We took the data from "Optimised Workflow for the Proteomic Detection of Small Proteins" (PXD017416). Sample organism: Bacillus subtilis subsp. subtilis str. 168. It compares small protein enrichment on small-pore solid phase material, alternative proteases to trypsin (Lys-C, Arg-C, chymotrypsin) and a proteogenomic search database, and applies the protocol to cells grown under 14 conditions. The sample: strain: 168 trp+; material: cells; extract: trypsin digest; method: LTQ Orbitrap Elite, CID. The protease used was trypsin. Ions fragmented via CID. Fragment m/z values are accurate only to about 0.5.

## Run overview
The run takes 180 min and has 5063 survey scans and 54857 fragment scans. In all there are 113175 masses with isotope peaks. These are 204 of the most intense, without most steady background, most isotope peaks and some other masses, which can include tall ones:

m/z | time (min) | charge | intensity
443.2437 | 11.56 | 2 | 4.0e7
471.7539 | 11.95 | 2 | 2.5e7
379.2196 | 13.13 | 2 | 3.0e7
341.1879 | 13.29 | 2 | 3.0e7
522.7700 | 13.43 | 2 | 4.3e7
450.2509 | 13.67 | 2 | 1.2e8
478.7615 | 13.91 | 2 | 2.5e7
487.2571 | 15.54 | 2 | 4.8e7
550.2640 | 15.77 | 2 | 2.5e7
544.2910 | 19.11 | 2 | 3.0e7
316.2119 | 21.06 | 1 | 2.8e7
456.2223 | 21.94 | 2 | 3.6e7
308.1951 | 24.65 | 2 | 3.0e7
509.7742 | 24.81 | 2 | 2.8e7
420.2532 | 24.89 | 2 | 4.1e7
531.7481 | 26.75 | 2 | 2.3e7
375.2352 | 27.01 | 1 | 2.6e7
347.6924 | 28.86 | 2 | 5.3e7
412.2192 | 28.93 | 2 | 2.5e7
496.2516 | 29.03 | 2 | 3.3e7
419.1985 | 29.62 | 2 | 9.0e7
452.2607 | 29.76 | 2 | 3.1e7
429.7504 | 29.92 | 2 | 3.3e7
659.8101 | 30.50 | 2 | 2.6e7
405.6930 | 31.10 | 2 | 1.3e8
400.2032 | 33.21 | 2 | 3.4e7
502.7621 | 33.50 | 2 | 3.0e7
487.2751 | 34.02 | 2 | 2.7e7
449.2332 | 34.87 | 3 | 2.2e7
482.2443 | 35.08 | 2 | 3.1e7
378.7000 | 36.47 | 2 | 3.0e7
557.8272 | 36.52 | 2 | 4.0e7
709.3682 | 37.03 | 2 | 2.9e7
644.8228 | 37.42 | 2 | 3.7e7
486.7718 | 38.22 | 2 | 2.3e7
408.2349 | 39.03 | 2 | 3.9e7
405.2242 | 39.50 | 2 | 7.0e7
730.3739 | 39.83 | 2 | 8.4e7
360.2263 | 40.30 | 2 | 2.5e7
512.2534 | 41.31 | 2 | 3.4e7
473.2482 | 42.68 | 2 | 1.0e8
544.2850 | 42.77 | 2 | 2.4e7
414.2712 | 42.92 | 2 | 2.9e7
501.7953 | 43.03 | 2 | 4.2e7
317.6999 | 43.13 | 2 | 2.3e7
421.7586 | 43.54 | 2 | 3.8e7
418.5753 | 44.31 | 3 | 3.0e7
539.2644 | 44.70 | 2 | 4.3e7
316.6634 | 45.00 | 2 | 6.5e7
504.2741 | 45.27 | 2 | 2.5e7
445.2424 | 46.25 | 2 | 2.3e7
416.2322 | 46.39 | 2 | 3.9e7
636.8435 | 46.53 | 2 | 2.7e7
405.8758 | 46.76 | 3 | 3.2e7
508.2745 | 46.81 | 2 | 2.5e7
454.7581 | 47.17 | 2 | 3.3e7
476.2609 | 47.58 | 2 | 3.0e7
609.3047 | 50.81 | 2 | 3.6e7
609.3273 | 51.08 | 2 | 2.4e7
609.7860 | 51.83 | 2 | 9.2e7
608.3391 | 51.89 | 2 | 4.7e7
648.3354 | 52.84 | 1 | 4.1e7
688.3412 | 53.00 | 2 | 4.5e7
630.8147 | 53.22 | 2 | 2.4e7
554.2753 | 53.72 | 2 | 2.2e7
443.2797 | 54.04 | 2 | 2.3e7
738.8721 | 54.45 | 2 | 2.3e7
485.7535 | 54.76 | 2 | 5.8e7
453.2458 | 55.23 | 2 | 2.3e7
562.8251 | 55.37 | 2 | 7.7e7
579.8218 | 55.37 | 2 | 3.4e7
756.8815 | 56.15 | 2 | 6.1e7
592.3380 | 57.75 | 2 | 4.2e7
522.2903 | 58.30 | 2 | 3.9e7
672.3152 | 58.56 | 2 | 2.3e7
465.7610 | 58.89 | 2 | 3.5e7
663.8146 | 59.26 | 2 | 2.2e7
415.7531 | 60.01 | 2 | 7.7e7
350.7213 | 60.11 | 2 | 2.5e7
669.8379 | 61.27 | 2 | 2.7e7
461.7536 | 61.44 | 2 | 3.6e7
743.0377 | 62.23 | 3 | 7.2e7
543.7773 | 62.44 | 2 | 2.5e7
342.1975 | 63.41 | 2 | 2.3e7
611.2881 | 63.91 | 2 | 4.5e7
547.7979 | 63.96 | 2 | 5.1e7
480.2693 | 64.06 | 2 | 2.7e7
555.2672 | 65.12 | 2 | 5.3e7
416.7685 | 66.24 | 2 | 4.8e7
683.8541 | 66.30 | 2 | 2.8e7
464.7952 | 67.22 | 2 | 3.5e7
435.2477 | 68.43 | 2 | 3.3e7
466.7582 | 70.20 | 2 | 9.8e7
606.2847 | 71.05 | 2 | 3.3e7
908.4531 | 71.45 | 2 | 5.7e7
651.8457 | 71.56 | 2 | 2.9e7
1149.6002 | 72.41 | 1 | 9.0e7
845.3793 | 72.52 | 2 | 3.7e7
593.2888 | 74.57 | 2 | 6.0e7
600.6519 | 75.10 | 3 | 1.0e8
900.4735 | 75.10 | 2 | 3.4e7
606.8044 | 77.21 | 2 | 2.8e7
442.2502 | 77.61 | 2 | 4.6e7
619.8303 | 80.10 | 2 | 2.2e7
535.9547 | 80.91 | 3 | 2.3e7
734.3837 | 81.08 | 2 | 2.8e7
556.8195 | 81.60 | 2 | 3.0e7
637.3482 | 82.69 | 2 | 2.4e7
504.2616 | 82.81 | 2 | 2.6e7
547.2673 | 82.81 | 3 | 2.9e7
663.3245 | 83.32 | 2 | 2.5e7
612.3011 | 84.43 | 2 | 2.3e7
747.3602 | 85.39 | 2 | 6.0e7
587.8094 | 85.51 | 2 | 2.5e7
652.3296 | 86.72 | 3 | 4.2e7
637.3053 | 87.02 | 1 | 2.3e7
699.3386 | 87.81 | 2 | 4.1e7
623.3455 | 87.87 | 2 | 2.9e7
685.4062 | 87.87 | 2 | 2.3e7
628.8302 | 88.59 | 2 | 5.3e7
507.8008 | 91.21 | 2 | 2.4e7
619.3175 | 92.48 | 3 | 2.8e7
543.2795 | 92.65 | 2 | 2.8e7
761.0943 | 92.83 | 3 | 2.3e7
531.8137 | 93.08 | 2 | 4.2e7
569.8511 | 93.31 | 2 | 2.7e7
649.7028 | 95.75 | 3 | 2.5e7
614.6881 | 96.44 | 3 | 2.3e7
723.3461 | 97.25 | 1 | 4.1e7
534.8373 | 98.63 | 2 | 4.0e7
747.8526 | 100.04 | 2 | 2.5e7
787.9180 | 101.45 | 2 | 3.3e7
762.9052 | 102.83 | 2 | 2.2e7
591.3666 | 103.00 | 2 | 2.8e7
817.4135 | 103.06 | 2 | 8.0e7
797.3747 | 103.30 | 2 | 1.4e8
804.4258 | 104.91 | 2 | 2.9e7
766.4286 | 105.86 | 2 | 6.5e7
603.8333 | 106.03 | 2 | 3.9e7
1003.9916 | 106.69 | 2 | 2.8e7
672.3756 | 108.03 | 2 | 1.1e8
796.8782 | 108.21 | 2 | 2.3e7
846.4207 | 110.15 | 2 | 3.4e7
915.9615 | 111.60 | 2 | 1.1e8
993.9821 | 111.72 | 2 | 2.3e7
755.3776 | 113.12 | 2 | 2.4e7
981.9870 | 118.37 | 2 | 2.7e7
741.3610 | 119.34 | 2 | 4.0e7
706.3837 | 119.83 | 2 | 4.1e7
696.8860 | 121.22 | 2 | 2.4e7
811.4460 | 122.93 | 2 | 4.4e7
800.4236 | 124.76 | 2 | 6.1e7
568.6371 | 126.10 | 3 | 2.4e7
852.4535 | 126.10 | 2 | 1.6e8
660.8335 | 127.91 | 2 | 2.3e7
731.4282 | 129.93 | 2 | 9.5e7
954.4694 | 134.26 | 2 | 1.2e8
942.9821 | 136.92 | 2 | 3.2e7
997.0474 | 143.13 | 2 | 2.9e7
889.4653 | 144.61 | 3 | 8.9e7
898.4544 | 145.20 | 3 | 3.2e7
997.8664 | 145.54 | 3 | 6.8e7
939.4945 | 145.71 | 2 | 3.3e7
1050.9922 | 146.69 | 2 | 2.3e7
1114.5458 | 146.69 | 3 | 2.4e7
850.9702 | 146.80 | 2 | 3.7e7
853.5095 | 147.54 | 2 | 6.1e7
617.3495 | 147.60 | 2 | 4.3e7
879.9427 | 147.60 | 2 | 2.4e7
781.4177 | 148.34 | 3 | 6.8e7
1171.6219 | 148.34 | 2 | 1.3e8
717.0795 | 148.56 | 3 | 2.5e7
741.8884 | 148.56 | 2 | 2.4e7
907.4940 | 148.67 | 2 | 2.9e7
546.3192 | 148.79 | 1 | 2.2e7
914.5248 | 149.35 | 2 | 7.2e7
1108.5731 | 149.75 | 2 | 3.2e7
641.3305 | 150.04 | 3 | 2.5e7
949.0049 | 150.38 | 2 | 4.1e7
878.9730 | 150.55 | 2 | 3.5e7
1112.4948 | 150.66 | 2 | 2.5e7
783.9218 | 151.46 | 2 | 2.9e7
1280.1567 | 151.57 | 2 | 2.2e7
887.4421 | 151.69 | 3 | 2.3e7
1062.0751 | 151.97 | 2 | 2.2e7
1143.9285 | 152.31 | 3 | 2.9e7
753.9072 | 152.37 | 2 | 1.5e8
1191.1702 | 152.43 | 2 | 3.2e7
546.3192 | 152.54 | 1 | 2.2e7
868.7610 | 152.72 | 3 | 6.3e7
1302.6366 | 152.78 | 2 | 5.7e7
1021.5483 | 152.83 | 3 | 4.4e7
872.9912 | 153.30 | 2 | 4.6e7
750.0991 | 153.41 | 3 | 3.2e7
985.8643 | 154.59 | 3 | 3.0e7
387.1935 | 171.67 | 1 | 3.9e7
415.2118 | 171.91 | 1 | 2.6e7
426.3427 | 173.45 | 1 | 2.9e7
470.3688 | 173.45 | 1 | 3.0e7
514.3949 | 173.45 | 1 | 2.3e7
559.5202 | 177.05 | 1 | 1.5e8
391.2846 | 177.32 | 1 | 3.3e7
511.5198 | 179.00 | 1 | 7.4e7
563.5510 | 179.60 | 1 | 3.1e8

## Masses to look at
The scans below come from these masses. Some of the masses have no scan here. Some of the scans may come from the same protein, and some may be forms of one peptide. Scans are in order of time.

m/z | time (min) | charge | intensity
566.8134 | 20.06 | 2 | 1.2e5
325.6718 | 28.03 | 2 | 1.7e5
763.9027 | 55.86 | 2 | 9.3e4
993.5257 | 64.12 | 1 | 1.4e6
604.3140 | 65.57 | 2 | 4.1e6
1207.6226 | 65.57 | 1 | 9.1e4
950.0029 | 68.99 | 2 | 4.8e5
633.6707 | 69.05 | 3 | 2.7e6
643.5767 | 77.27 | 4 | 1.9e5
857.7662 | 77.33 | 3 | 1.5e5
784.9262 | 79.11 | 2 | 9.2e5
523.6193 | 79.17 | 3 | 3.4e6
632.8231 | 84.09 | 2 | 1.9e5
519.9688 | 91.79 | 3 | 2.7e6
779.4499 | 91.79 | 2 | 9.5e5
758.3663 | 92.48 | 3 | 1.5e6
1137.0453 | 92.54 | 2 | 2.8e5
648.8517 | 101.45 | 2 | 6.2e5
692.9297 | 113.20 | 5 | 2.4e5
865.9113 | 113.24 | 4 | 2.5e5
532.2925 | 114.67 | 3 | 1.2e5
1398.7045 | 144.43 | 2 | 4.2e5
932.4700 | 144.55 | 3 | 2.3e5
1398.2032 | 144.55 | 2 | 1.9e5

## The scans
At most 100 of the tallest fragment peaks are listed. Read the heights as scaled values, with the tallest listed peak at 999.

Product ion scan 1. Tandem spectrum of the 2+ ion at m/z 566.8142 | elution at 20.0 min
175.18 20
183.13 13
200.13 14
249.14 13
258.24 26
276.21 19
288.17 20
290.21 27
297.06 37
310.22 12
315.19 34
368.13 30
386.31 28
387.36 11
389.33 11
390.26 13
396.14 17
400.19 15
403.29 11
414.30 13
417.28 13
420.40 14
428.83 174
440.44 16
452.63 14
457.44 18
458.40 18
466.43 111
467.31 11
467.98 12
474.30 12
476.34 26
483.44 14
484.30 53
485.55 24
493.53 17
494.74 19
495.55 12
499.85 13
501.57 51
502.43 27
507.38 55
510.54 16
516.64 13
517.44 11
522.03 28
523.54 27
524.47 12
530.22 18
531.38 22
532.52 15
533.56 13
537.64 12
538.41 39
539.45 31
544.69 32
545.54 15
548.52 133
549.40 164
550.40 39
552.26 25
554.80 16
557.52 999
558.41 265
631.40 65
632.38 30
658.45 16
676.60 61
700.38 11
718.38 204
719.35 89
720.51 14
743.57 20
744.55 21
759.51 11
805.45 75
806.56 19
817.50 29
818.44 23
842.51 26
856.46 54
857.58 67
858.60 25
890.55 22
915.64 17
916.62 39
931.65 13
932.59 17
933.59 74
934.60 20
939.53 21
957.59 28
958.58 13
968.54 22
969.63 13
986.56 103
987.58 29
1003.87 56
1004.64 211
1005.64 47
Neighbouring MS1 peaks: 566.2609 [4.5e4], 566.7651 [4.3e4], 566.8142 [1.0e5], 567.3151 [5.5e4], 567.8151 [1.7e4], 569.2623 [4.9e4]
What it could be:
1. KAQELSSLEK [99%]
From: Iron-uptake system-binding protein (feuA, P40409)
Peaks accounted for:
258.24 → y2-H2O
476.34 → y4
557.52 → prec-H2O²⁺
676.60 → y6
744.55 → b7
805.45 → y7
806.56 → y7 M+1
857.58 → b8
858.60 → b8 M+1
916.62 → y8-NH3
933.59 → y8
934.60 → y8 M+1
968.54 → b9-H2O
986.56 → b9
1004.64 → y9
1005.64 → y9 M+1

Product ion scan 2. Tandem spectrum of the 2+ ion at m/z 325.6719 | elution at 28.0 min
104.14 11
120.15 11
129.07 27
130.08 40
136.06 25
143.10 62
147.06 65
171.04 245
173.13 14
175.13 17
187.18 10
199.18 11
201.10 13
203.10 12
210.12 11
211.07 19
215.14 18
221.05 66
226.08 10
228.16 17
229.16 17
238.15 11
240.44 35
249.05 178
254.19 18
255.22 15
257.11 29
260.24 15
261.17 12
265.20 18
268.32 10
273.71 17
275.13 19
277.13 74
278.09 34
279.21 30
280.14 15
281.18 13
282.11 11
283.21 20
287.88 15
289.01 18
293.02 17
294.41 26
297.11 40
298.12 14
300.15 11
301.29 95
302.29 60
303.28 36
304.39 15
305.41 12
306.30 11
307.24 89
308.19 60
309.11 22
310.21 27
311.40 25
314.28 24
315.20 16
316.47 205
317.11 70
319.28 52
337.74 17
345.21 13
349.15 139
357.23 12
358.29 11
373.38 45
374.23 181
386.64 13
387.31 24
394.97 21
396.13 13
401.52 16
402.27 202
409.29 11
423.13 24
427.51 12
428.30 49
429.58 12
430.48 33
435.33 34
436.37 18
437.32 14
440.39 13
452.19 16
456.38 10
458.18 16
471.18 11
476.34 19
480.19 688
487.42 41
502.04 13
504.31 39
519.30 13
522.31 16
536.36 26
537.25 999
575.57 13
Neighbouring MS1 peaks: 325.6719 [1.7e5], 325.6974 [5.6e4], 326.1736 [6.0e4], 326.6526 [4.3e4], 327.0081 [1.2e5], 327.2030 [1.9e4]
What it could be:
1. ISTAGTT [98%]
From: Iron-uptake system-binding protein (feuA, P40409)
Peaks accounted for:
221.05 → y2
316.47 → prec-H2O²⁺
349.15 → y4
402.27 → a5
537.25 → y6

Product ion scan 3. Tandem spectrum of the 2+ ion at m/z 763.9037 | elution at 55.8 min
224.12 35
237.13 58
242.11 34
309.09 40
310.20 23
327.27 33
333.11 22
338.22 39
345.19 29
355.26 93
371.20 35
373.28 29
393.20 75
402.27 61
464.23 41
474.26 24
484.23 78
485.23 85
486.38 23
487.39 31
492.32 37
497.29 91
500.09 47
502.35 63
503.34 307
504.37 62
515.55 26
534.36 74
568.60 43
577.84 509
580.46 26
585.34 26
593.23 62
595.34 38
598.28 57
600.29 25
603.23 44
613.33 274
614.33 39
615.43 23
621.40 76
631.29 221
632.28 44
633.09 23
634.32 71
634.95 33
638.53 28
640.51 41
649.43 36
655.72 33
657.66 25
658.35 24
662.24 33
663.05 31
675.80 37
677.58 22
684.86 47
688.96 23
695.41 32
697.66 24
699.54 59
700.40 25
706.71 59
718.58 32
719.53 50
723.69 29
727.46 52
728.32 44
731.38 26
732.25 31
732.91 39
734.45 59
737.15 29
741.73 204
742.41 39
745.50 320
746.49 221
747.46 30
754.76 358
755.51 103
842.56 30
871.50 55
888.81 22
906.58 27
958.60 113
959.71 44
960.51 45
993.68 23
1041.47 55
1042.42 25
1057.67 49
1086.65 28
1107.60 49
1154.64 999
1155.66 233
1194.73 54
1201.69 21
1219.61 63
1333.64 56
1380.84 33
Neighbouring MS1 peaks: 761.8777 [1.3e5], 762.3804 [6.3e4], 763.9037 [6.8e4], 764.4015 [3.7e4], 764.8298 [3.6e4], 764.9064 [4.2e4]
What it could be:
1. GTTIPVSHISSNWK [99%]
From: Iron-uptake system-binding protein (feuA, P40409)
Peaks accounted for:
242.11 → b3-H2O
355.26 → b4-H2O
373.28 → b4
497.29 → b10²⁺
534.36 → y4
577.84 → y10²⁺
621.40 → y5
638.53 → b7-H2O
734.45 → y6
754.76 → prec-H2O²⁺
871.50 → y7
906.58 → b9
958.60 → y8
959.71 → y8 M+1
993.68 → b10
1057.67 → y9
1154.64 → y10
1155.66 → y10 M+1
1194.73 → b12
1380.84 → b13

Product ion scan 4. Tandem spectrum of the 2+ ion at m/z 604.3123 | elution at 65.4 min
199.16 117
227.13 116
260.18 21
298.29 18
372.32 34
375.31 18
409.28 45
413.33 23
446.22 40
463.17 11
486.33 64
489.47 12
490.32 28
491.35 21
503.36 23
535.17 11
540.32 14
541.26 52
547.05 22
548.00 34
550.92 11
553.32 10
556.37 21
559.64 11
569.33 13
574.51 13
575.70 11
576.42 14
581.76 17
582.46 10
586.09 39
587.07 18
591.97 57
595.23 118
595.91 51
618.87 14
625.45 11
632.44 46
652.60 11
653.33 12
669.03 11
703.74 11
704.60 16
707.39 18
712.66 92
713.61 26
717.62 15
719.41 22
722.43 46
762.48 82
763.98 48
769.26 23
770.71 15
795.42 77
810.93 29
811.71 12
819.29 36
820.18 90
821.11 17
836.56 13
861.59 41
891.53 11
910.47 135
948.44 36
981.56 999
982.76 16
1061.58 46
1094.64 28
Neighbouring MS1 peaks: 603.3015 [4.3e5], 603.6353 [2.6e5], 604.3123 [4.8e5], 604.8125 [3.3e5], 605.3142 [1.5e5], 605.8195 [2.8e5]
What it could be:
1. IIADYEQDLK [99%]
From: Iron-uptake system-binding protein (feuA, P40409)
Peaks accounted for:
199.16 → a2
227.13 → b2
260.18 → y2
413.33 → b4
486.33 → y4-NH3
503.36 → y4
548.00 → y9²⁺
595.23 → prec-H2O²⁺
632.44 → y5
795.42 → y6
910.47 → y7
948.44 → b8
981.56 → y8
982.76 → y8 M+1
1061.58 → b9
1094.64 → y9

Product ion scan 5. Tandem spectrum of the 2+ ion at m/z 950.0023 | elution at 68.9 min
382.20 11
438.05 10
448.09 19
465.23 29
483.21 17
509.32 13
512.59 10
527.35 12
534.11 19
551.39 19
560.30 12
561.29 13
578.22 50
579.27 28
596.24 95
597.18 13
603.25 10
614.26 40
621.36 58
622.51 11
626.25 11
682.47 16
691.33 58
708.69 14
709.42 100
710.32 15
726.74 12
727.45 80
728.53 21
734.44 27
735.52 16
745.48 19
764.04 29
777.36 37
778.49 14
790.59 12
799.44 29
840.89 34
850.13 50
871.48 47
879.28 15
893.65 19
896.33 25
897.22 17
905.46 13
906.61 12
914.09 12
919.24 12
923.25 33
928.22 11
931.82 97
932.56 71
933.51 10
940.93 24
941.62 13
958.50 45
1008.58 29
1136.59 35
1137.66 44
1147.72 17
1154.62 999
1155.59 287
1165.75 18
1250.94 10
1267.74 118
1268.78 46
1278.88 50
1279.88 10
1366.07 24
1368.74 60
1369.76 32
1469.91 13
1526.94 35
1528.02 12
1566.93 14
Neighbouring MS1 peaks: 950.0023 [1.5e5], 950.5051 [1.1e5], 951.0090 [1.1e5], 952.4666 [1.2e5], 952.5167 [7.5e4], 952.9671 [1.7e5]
Against scan 3, the neutral mass is about 372.20 Da heavier. The peaks in common include scan 3's y5, y6, y7, y8 and y10. Shifted by that mass, divided by the ion's charge: scan 3's b9 to 1278.88 (b13 here), y10²⁺ to 764.04 (y14²⁺ here).
What it could be:
1. ISTAGTTIPVSHISSNWK [99%]
From: Iron-uptake system-binding protein (feuA, P40409)
Peaks accounted for:
614.26 → b7-H2O
621.36 → y5
622.51 → y5 M+1
727.45 → b8-H2O
728.53 → b8-H2O M+1
734.44 → y6
735.52 → y6 M+1
764.04 → y14²⁺
799.44 → y15²⁺
850.13 → y16²⁺
871.48 → y7
958.50 → y8
1136.59 → y10-H2O
1154.62 → y10
1155.59 → y10 M+1
1267.74 → y11
1268.78 → y11 M+1
1278.88 → b13
1279.88 → b13 M+1
1368.74 → y12
1369.76 → y12 M+1
1526.94 → y14
1528.02 → y14 M+1

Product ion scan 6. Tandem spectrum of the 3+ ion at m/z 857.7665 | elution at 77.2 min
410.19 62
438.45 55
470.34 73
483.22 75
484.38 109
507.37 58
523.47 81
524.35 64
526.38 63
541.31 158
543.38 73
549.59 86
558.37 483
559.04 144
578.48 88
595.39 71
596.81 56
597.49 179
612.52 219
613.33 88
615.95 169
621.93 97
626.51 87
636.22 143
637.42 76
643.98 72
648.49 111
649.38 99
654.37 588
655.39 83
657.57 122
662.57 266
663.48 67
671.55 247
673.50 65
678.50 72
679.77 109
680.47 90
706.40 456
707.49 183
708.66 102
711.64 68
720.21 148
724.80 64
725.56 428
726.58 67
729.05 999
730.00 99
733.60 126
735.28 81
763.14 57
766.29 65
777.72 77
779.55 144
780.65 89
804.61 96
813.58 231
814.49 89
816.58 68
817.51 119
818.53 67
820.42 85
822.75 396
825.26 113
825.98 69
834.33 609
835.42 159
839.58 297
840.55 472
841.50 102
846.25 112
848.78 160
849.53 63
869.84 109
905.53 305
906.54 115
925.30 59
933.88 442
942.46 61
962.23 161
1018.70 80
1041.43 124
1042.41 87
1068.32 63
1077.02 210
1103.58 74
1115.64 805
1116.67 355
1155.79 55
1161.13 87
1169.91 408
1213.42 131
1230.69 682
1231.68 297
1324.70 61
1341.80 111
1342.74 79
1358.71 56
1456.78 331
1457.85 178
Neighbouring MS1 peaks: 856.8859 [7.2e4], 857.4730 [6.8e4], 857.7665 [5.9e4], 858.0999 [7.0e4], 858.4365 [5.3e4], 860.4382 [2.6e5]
What it could be:
1. AVKEDHVYVNSVDPLAQGGTAWSK [99%]
From: Iron-uptake system-binding protein (feuA, P40409)
Peaks accounted for:
526.38 → b5-NH3
543.38 → b5
558.37 → y11²⁺
578.48 → b10²⁺
615.95 → y12²⁺
621.93 → b11²⁺
649.38 → y6
662.57 → b12-H2O²⁺
671.55 → b12²⁺
680.47 → b6
706.40 → y7
707.49 → y7 M+1
729.05 → b13²⁺
779.55 → b7
780.65 → b7 M+1
869.84 → b16²⁺
905.53 → y9
906.54 → y9 M+1
933.88 → b17²⁺
942.46 → b8
962.23 → b18²⁺
1018.70 → y10
1115.64 → y11
1116.67 → y11 M+1
1169.91 → b22²⁺
1213.42 → b23²⁺
1230.69 → y12
1231.68 → y12 M+1
1324.70 → b12-NH3
1341.80 → b12
1342.74 → b12 M+1
1456.78 → b13
1457.85 → b13 M+1

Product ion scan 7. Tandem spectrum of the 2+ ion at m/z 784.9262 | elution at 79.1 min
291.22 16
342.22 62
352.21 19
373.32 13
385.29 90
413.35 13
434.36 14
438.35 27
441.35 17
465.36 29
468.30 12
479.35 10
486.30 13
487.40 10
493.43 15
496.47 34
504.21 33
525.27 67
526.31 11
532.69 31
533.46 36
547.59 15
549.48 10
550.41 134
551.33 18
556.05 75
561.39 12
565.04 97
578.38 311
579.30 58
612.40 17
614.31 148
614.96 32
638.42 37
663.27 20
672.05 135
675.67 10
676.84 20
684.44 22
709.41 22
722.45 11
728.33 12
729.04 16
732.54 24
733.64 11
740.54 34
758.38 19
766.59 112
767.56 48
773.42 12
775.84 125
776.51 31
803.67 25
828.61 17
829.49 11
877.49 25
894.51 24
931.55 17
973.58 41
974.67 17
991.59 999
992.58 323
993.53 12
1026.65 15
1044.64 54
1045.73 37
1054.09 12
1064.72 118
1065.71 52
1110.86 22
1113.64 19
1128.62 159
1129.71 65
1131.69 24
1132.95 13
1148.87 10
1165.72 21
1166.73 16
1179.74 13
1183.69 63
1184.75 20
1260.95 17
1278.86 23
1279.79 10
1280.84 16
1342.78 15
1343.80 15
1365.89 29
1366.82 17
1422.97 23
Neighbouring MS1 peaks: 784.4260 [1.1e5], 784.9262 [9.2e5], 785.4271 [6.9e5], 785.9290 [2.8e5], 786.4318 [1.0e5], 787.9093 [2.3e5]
What it could be:
1. LLDVHPQGAISFSGK [99%]
From: Iron-uptake system-binding protein (feuA, P40409)
Peaks accounted for:
342.22 → b3
438.35 → y4
496.47 → y10²⁺
525.27 → y5
526.31 → y5 M+1
550.41 → a5
565.04 → y11²⁺
578.38 → b5
579.30 → b5 M+1
614.31 → y12²⁺
638.42 → y6
672.05 → y13²⁺
709.41 → y7
766.59 → y8
767.56 → y8 M+1
775.84 → prec-H2O²⁺
877.49 → y9-NH3
894.51 → y9
973.58 → y10-H2O
974.67 → y10-H2O M+1
991.59 → y10
992.58 → y10 M+1
1044.64 → b10
1045.73 → b10 M+1
1128.62 → y11
1129.71 → y11 M+1
1131.69 → b11
1278.86 → b12
1279.79 → b12 M+1
1365.89 → b13
1366.82 → b13 M+1

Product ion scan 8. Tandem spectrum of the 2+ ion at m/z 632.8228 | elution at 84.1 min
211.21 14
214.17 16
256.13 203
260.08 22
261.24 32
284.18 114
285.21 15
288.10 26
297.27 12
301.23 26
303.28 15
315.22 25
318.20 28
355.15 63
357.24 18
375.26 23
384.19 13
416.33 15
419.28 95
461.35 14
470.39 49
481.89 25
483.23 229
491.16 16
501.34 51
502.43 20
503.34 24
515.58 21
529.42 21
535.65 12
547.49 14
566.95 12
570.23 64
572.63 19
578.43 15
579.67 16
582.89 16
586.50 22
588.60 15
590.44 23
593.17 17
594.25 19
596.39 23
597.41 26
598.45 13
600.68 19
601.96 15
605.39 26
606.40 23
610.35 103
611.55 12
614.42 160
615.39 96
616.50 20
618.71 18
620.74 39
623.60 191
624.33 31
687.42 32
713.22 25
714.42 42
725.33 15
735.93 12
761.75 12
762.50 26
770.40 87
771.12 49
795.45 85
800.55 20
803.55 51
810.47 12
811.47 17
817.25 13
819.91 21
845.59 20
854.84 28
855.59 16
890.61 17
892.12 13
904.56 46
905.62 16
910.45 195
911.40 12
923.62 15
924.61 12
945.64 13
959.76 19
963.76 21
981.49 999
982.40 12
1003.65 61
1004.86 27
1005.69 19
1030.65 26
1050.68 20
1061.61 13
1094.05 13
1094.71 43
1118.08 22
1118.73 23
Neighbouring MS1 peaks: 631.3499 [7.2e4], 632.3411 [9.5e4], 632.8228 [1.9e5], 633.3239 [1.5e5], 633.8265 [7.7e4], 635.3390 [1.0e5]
Compared with scan 4, this peptide measures about 57.02 Da heavier. The peaks in common include that scan's y2, y4, y6, y7, y8 and y9. Shifted by that mass: scan 4's b2 to 284.18, b4 to 470.39.
What it could be:
1. (cam)-IIADYEQDLK [85%]
From: Iron-uptake system-binding protein (feuA, P40409)
Peaks accounted for:
256.13 → a2
260.08 → y2
284.18 → b2
355.15 → b3
375.26 → y3
470.39 → b4
503.34 → y4
605.39 → a5
614.42 → y5-H2O
623.60 → prec-H2O²⁺
762.50 → b6
795.45 → y6
910.45 → y7
911.40 → y7 M+1
981.49 → y8
982.40 → y8 M+1
1094.71 → y9

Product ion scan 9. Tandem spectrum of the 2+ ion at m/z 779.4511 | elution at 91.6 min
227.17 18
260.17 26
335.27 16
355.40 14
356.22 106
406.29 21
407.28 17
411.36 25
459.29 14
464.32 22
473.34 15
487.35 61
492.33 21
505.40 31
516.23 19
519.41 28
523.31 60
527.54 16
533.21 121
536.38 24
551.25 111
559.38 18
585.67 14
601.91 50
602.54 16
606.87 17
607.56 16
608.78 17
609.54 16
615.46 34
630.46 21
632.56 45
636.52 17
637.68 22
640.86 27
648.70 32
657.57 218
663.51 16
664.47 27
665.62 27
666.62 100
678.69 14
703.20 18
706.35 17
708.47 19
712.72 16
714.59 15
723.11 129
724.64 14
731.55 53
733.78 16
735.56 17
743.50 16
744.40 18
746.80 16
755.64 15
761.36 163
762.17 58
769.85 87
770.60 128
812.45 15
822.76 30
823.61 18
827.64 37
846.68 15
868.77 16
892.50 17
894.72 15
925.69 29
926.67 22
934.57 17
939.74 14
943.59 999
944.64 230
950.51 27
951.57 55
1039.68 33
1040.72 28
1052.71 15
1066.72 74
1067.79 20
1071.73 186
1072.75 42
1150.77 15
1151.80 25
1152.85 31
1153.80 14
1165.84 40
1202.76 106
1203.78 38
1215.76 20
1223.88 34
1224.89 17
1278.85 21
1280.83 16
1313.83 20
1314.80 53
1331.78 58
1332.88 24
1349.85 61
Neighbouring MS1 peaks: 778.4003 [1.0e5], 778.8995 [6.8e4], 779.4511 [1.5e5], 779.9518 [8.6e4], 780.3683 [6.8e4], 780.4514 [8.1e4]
What it could be:
1. ILEMKPDVILASTK [99%]
From: Iron-uptake system-binding protein (feuA, P40409)
Peaks accounted for:
356.22 → b3
406.29 → y4
487.35 → b4
519.41 → y5
536.38 → y10²⁺
601.91 → y11²⁺
632.56 → y6
657.57 → y12-H2O²⁺
666.62 → y12²⁺
723.11 → y13²⁺
731.55 → y7
770.60 → prec-H2O²⁺
827.64 → b7
925.69 → y9-H2O
943.59 → y9
944.64 → y9 M+1
1039.68 → b9
1071.73 → y10
1072.75 → y10 M+1
1152.85 → b10
1153.80 → b10 M+1
1202.76 → y11
1203.78 → y11 M+1
1223.88 → b11
1224.89 → b11 M+1
1313.83 → y12-H2O
1314.80 → y12-NH3
1331.78 → y12
1332.88 → y12 M+1

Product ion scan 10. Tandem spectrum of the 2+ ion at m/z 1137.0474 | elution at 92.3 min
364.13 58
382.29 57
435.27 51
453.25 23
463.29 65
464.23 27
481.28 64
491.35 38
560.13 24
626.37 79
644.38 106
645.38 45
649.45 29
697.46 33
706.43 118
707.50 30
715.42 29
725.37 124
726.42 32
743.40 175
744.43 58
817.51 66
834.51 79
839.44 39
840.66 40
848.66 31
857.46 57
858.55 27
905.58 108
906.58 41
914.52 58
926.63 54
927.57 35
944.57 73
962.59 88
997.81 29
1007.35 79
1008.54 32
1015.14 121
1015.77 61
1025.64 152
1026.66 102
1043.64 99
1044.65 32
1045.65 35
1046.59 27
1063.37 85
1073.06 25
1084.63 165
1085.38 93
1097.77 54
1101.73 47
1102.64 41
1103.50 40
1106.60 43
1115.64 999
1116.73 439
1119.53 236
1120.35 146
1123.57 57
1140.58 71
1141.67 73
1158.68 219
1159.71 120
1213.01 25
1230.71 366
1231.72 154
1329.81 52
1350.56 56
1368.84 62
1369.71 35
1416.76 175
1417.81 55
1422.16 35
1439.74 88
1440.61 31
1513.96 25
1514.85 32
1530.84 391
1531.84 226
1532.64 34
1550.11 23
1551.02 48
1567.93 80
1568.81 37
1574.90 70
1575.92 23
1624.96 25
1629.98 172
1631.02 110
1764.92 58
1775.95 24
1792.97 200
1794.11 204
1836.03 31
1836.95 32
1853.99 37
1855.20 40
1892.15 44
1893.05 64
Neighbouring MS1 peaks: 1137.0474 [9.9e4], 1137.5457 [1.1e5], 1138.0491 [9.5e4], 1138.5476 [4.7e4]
Relative to scan 6, the neutral mass is about 298.20 Da lighter. The peaks in common include that scan's y6, y7, y9, y11 and y12. Moved by the same mass: scan 6's b6 to 382.29 (b3 here), b7 to 481.28 (b4 here), b8 to 644.38 (b5 here), b12 to 1043.64 (b9 here), b13 to 1158.68 (b10 here).
What it could be:
1. EDHVYVNSVDPLAQGGTAWSK [99%]
From: Iron-uptake system-binding protein (feuA, P40409)
Peaks accounted for:
364.13 → b3-H2O
382.29 → b3
453.25 → a4
463.29 → b4-H2O
481.28 → b4
491.35 → y4
626.37 → b5-H2O
644.38 → b5
645.38 → b5 M+1
649.45 → y6
706.43 → y7
707.50 → y7 M+1
715.42 → a6
725.37 → b6-H2O
743.40 → b6
744.43 → b6 M+1
817.51 → y8-NH3
834.51 → y8
839.44 → b7-H2O
857.46 → b7
858.55 → b7 M+1
905.58 → y9
906.58 → y9 M+1
926.63 → b8-H2O
944.57 → b8
1015.14 → y19²⁺
1025.64 → b9-H2O
1026.66 → b9-H2O M+1
1043.64 → b9
1044.65 → b9 M+1
1115.64 → y11
1116.73 → y11 M+1
1140.58 → b10-H2O
1158.68 → b10
1159.71 → b10 M+1
1230.71 → y12
1231.72 → y12 M+1
1329.81 → y13
1368.84 → b12
1369.71 → b12 M+1
1416.76 → y14
1417.81 → y14 M+1
1439.74 → b13
1440.61 → b13 M+1
1530.84 → y15
1531.84 → y15 M+1
1567.93 → b14
1568.81 → b14 M+1
1624.96 → b15
1629.98 → y16
1631.02 → y16 M+1
1764.92 → b17-H2O
1775.95 → y17-NH3
1792.97 → y17
1794.11 → y17 M+1
1836.03 → b18-H2O
1853.99 → b18
1892.15 → y18

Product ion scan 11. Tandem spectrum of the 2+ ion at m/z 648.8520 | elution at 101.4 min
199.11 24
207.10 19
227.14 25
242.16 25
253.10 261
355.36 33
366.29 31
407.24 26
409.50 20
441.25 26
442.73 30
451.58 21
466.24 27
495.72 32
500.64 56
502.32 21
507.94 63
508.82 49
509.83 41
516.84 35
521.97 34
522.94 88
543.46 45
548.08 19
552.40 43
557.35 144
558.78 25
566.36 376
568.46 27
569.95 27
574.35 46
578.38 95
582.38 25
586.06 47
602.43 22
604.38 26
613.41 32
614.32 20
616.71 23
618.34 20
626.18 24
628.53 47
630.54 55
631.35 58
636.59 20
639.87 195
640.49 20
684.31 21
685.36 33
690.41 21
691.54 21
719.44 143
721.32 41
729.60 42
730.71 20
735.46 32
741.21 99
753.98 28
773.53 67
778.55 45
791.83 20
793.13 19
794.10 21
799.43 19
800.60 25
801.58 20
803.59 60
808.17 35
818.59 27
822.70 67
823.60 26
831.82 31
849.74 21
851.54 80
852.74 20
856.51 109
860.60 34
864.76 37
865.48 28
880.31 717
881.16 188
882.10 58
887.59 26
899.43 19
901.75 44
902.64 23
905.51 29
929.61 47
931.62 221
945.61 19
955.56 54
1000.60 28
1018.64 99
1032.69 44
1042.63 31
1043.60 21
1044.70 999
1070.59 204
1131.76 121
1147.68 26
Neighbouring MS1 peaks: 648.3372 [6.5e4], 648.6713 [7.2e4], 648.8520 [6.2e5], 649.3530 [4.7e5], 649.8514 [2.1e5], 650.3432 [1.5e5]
Compared with scan 7, this peptide measures about 272.15 Da lighter. The peaks in common include scan 7's b5, b10 and b11. Moved by the same mass: that scan's y5 to 253.10 (y2 here), y6 to 366.29 (y3 here), y10 to 719.44 (y7 here), y11 to 856.51 (y8 here).
What it could be:
1. LLDVHPQGAISF [99%]
From: Iron-uptake system-binding protein (feuA, P40409)
Peaks accounted for:
253.10 → y2
366.29 → y3
441.25 → b4
522.94 → b10²⁺
557.35 → b11-H2O²⁺
566.36 → b11²⁺
578.38 → b5
604.38 → y6-H2O
639.87 → prec-H2O²⁺
719.44 → y7
803.59 → b7
856.51 → y8
860.60 → b8
931.62 → b9
955.56 → y9
1044.70 → b10
1070.59 → y10
1131.76 → b11

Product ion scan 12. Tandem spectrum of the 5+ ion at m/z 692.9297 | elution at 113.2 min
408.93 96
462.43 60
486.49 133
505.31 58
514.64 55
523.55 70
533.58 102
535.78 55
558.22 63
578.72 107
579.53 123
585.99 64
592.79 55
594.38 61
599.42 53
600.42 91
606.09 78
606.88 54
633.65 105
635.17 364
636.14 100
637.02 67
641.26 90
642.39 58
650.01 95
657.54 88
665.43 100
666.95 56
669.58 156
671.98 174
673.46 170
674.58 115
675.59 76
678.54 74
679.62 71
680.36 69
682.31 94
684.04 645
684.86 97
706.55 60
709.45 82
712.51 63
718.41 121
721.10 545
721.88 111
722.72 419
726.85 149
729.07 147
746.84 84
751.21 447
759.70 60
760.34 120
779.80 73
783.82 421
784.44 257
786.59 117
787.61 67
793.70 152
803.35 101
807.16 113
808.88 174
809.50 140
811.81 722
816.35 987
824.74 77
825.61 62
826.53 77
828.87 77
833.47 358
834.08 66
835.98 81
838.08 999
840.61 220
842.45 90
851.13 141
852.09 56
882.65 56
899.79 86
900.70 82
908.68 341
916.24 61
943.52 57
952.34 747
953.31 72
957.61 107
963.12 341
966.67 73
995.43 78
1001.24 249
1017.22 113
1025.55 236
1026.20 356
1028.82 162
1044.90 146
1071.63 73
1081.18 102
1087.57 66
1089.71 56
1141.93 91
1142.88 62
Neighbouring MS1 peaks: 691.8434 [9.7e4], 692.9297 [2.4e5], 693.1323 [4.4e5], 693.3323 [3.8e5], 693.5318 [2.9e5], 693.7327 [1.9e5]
What it could be:
1. LSEMNPDHIFVQFSDDENADKPDALKDLEK [99%]
From: Iron-uptake system-binding protein (feuA, P40409)
Peaks accounted for:
635.17 → y17³⁺
671.98 → y12²⁺ or b6
684.04 → y18³⁺
726.85 → y19³⁺
808.88 → y21³⁺
811.81 → b21³⁺
816.35 → y7
851.13 → y15²⁺
908.68 → y16²⁺
952.34 → y17²⁺
963.12 → y25³⁺
1025.55 → y18²⁺

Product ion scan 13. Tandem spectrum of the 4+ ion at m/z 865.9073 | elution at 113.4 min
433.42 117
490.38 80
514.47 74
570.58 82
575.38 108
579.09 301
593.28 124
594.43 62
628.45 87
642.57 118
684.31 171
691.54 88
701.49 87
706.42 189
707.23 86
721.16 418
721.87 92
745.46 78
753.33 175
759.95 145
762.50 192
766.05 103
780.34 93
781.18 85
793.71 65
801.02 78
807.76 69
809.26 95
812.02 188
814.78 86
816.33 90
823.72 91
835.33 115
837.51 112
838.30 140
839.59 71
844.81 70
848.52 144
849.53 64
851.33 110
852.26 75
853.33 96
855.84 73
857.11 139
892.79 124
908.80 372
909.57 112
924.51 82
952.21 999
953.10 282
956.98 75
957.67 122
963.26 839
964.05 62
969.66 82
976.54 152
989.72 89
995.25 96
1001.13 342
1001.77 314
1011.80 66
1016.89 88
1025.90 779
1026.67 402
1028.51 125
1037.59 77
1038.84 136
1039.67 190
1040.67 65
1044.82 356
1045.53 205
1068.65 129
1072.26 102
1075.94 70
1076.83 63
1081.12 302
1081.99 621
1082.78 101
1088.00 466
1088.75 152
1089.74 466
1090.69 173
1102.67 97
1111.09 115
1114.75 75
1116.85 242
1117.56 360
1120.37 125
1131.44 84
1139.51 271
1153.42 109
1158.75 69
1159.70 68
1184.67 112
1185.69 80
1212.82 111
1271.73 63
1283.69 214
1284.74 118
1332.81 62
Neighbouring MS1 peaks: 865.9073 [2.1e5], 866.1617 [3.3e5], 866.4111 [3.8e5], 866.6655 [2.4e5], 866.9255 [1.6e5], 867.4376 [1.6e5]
Same neutral mass as scan 12, in a different charge state and at about the same time. Shared peaks include that scan's y7, y16²⁺, y17²⁺ and y18²⁺.
What it could be:
1. LSEMNPDHIFVQFSDDENADKPDALKDLEK [99%]
From: Iron-uptake system-binding protein (feuA, P40409)
Peaks accounted for:
575.38 → b5
579.09 → y10²⁺
642.57 → b11²⁺
706.42 → b12²⁺
745.46 → y6
816.33 → y7
908.80 → y16²⁺
924.51 → b8
952.21 → y17²⁺
1001.13 → y26³⁺
1025.90 → y18²⁺
1028.51 → y9
1037.59 → b9
1044.82 → y27³⁺
1089.74 → y19²⁺
1184.67 → b10
1185.69 → b10 M+1
1212.82 → y21²⁺
1271.73 → y11
1283.69 → b11
1284.74 → b11 M+1

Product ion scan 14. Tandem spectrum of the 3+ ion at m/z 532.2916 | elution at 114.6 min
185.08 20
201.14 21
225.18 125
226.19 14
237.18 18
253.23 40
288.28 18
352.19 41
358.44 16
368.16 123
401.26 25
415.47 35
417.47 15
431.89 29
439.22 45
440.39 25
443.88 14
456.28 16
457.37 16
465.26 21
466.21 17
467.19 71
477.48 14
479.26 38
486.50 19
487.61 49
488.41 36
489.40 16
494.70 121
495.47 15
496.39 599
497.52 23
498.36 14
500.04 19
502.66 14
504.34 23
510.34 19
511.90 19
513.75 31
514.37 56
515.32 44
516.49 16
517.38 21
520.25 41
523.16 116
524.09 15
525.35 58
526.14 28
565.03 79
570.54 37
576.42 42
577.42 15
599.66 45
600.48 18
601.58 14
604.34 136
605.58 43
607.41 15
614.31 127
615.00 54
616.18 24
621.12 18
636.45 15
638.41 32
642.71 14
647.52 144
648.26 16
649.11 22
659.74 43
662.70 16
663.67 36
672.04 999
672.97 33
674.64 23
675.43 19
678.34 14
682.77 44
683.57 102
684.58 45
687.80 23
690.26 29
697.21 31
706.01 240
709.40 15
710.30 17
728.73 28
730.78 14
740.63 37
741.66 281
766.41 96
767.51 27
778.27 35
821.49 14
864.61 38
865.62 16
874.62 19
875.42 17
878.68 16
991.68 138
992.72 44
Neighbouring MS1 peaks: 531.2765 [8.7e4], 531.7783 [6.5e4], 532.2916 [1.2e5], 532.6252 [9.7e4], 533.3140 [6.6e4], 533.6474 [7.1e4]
Compared with scan 7, the neutral mass is about 26.02 Da heavier. Shared peaks include that scan's y5, y6, y8, y10, y10²⁺, y11²⁺, y12²⁺ and y13²⁺. Moved by the same mass: that scan's b3 to 368.16, b5 to 604.34.
What it could be:
1. (+26)-LLDVHPQGAISFSGK [85%]
From: Iron-uptake system-binding protein (feuA, P40409)
Peaks accounted for:
225.18 → a2
253.23 → b2
368.16 → b3
467.19 → b4
479.26 → b9²⁺
496.39 → y10²⁺
525.35 → y5
565.03 → y11²⁺
604.34 → b5
614.31 → y12²⁺
638.41 → y6
672.04 → y13²⁺
683.57 → b6-H2O
684.58 → b6-H2O M+1
766.41 → y8
767.51 → y8 M+1
991.68 → y10
992.72 → y10 M+1

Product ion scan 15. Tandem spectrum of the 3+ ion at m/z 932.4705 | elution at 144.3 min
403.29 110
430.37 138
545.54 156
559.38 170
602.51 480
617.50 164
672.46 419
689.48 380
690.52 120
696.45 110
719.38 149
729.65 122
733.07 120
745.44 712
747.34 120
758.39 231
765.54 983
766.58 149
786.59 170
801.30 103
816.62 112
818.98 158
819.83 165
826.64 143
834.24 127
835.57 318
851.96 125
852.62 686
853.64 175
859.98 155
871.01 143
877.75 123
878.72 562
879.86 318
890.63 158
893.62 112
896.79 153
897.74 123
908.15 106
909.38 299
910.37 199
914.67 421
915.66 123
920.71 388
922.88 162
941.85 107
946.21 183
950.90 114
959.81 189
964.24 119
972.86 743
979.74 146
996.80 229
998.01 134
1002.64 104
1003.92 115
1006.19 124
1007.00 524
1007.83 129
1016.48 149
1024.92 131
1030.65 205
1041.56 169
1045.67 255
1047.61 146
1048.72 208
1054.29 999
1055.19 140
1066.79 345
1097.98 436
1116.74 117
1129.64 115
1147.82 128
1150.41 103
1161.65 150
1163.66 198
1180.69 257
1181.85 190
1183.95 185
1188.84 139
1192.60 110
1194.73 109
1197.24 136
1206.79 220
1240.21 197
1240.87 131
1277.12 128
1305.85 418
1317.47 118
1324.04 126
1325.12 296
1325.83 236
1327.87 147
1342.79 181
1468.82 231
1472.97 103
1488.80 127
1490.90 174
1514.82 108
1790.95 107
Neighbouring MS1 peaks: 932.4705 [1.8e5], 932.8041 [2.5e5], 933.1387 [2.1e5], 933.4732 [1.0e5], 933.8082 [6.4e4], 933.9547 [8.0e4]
What it could be:
1. QGNIYIYPEQVYFNSTLYGDLGLK [99%]
From: Iron-uptake system-binding protein (feuA, P40409)
Peaks accounted for:
430.37 → y4
545.54 → y5
559.38 → b5-NH3
602.51 → y6
672.46 → b6-NH3
689.48 → b6
690.52 → b6 M+1
765.54 → y7
766.58 → y7 M+1
835.57 → b7-NH3
852.62 → b7
853.64 → b7 M+1
878.72 → y8
879.86 → y8 M+1
909.38 → b15²⁺
959.81 → b16²⁺
972.86 → y17²⁺
979.74 → y9
1007.00 → b17-H2O²⁺
1016.48 → b17²⁺
1048.72 → y10-H2O
1054.29 → y18²⁺
1066.79 → y10
1097.98 → b18²⁺
1180.69 → y11
1181.85 → y11 M+1
1183.95 → b20²⁺ or y20-NH3²⁺
1206.79 → b10
1305.85 → b11 or y22²⁺
1327.87 → y12
1468.82 → b12
1490.90 → y13

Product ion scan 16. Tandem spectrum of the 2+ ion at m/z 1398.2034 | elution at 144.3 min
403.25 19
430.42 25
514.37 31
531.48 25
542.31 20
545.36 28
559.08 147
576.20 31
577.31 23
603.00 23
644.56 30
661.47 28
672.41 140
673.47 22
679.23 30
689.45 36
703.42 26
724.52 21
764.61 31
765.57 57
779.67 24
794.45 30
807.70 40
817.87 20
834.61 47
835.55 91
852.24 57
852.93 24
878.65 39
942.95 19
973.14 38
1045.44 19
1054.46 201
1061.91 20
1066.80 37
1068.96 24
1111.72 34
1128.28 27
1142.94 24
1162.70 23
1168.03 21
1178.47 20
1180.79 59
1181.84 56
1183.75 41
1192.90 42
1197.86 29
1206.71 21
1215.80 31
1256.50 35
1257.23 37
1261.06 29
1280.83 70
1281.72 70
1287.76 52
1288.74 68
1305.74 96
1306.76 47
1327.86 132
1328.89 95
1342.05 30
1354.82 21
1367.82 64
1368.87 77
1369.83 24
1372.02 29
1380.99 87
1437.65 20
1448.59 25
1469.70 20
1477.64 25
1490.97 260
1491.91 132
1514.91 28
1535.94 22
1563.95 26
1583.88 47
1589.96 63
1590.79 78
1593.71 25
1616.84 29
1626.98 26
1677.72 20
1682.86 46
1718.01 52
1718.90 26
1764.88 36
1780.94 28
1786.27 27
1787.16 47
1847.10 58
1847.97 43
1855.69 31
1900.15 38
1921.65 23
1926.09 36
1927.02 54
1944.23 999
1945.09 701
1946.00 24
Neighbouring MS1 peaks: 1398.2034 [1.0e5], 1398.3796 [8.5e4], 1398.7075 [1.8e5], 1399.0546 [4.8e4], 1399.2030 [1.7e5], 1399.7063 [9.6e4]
Same neutral mass as scan 15, at another charge and at about the same time. Recurring here: scan 15's y5, y7, y8, y10, y11, y12, y13 and y18²⁺.
What it could be:
1. QGNIYIYPEQVYFNSTLYGDLGLK [99%]
From: Iron-uptake system-binding protein (feuA, P40409)
Peaks accounted for:
430.42 → y4
545.36 → y5
661.47 → a6
672.41 → b6-NH3
673.47 → b6-NH3 M+1
689.45 → b6
765.57 → y7
834.61 → b7-H2O
835.55 → b7-NH3
878.65 → y8
1054.46 → y18²⁺
1066.80 → y10
1162.70 → y11-H2O
1180.79 → y11
1206.71 → b10
1287.76 → b11-H2O
1288.74 → b11-NH3
1305.74 → b11
1306.76 → b11 M+1
1327.86 → y12
1328.89 → y12 M+1
1490.97 → y13
1491.91 → y13 M+1
1589.96 → y14
1590.79 → y14 M+1
1718.01 → y15
1718.90 → y15 M+1
1847.10 → y16
1847.97 → y16 M+1
1926.09 → y17-H2O
1944.23 → y17
1945.09 → y17 M+1

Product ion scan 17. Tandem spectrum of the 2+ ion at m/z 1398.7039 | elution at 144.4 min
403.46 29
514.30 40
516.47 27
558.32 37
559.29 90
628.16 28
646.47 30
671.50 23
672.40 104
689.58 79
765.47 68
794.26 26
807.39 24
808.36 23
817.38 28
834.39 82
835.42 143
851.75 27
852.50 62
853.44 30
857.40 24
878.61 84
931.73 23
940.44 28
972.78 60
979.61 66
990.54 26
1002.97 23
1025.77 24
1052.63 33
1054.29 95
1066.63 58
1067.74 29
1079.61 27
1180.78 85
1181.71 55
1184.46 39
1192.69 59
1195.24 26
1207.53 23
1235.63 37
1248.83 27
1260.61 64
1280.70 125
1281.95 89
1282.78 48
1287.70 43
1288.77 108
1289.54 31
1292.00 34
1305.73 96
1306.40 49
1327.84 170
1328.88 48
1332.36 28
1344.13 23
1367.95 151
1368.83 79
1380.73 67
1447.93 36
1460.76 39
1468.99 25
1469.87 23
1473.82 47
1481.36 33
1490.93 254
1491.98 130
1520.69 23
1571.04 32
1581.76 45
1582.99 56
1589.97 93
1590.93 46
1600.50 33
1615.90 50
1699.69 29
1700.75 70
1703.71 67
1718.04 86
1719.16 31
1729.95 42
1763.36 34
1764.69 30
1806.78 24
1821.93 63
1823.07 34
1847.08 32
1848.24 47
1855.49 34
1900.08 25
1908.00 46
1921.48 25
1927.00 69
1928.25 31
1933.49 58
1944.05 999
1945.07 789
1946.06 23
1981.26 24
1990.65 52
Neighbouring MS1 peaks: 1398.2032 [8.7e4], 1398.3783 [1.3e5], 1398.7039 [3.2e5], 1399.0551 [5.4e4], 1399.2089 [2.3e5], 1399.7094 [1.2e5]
What it could be:
1. QGNIYIYPEQVYFNSTLYGDLGLK selected as M+1 [99%]
From: Iron-uptake system-binding protein (feuA, P40409)
Peaks accounted for:
558.32 → b5-H2O
559.29 → b5-NH3
671.50 → b6-H2O
672.40 → b6-NH3
689.58 → b6
765.47 → y7
835.42 → b7-NH3
852.50 → b7
853.44 → b7 M+1
878.61 → y8
931.73 → b8-H2O
972.78 → y17²⁺
979.61 → y9
1054.29 → y18²⁺
1066.63 → y10
1067.74 → y10 M+1
1180.78 → y11
1181.71 → y11 M+1
1248.83 → y21²⁺
1287.70 → b11-H2O
1288.77 → b11-NH3
1305.73 → b11
1327.84 → y12
1328.88 → y12 M+1
1468.99 → b12
1469.87 → b12 M+1
1473.82 → y13-NH3
1490.93 → y13
1491.98 → y13 M+1
1589.97 → y14
1590.93 → y14 M+1
1615.90 → b13
1718.04 → y15
1719.16 → y15 M+1
1729.95 → b14
1847.08 → y16
1900.08 → b16-H2O
1927.00 → y17-NH3
1944.05 → y17
1945.07 → y17 M+1

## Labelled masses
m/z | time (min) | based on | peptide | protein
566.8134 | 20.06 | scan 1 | KAQELSSLEK | feuA
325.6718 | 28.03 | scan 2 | ISTAGTT | feuA
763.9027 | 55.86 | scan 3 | GTTIPVSHISSNWK | feuA
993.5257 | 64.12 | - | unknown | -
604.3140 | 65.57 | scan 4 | IIADYEQDLK | feuA
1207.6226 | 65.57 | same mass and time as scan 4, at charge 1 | IIADYEQDLK | feuA
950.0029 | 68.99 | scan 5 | ISTAGTTIPVSHISSNWK | feuA
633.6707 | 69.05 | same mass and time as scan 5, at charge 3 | ISTAGTTIPVSHISSNWK | feuA
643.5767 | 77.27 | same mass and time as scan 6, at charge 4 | AVKEDHVYVNSVDPLAQGGTAWSK | feuA
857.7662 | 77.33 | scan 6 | AVKEDHVYVNSVDPLAQGGTAWSK | feuA
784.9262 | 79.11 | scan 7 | LLDVHPQGAISFSGK | feuA
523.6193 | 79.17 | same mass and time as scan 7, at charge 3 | LLDVHPQGAISFSGK | feuA
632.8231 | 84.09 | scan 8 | (cam)-IIADYEQDLK | feuA
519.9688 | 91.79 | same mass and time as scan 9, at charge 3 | ILEMKPDVILASTK | feuA
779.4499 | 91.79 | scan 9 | ILEMKPDVILASTK | feuA
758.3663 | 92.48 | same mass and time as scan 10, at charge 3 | EDHVYVNSVDPLAQGGTAWSK | feuA
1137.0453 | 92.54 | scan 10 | EDHVYVNSVDPLAQGGTAWSK | feuA
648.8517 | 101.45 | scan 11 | LLDVHPQGAISF | feuA
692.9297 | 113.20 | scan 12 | LSEMNPDHIFVQFSDDENADKPDALKDLEK | feuA
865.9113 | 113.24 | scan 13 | LSEMNPDHIFVQFSDDENADKPDALKDLEK | feuA
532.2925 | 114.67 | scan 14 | (+26)-LLDVHPQGAISFSGK | feuA
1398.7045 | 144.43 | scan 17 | QGNIYIYPEQVYFNSTLYGDLGLK selected as M+1 | feuA
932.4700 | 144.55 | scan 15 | QGNIYIYPEQVYFNSTLYGDLGLK | feuA
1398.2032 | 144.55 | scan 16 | QGNIYIYPEQVYFNSTLYGDLGLK | feuA

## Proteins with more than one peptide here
- Scans 1, 2, 3, 4, 5, 6, 7, 8, 9, 10, 11, 12, 13, 14, 15, 16 and 17: 12 peptides of Iron-uptake system-binding protein (feuA, P40409). These scans cover residues 71-85, 111-124, 133-150, 169-178, 200-223, 232-271 and 280-303 of its 317 residues.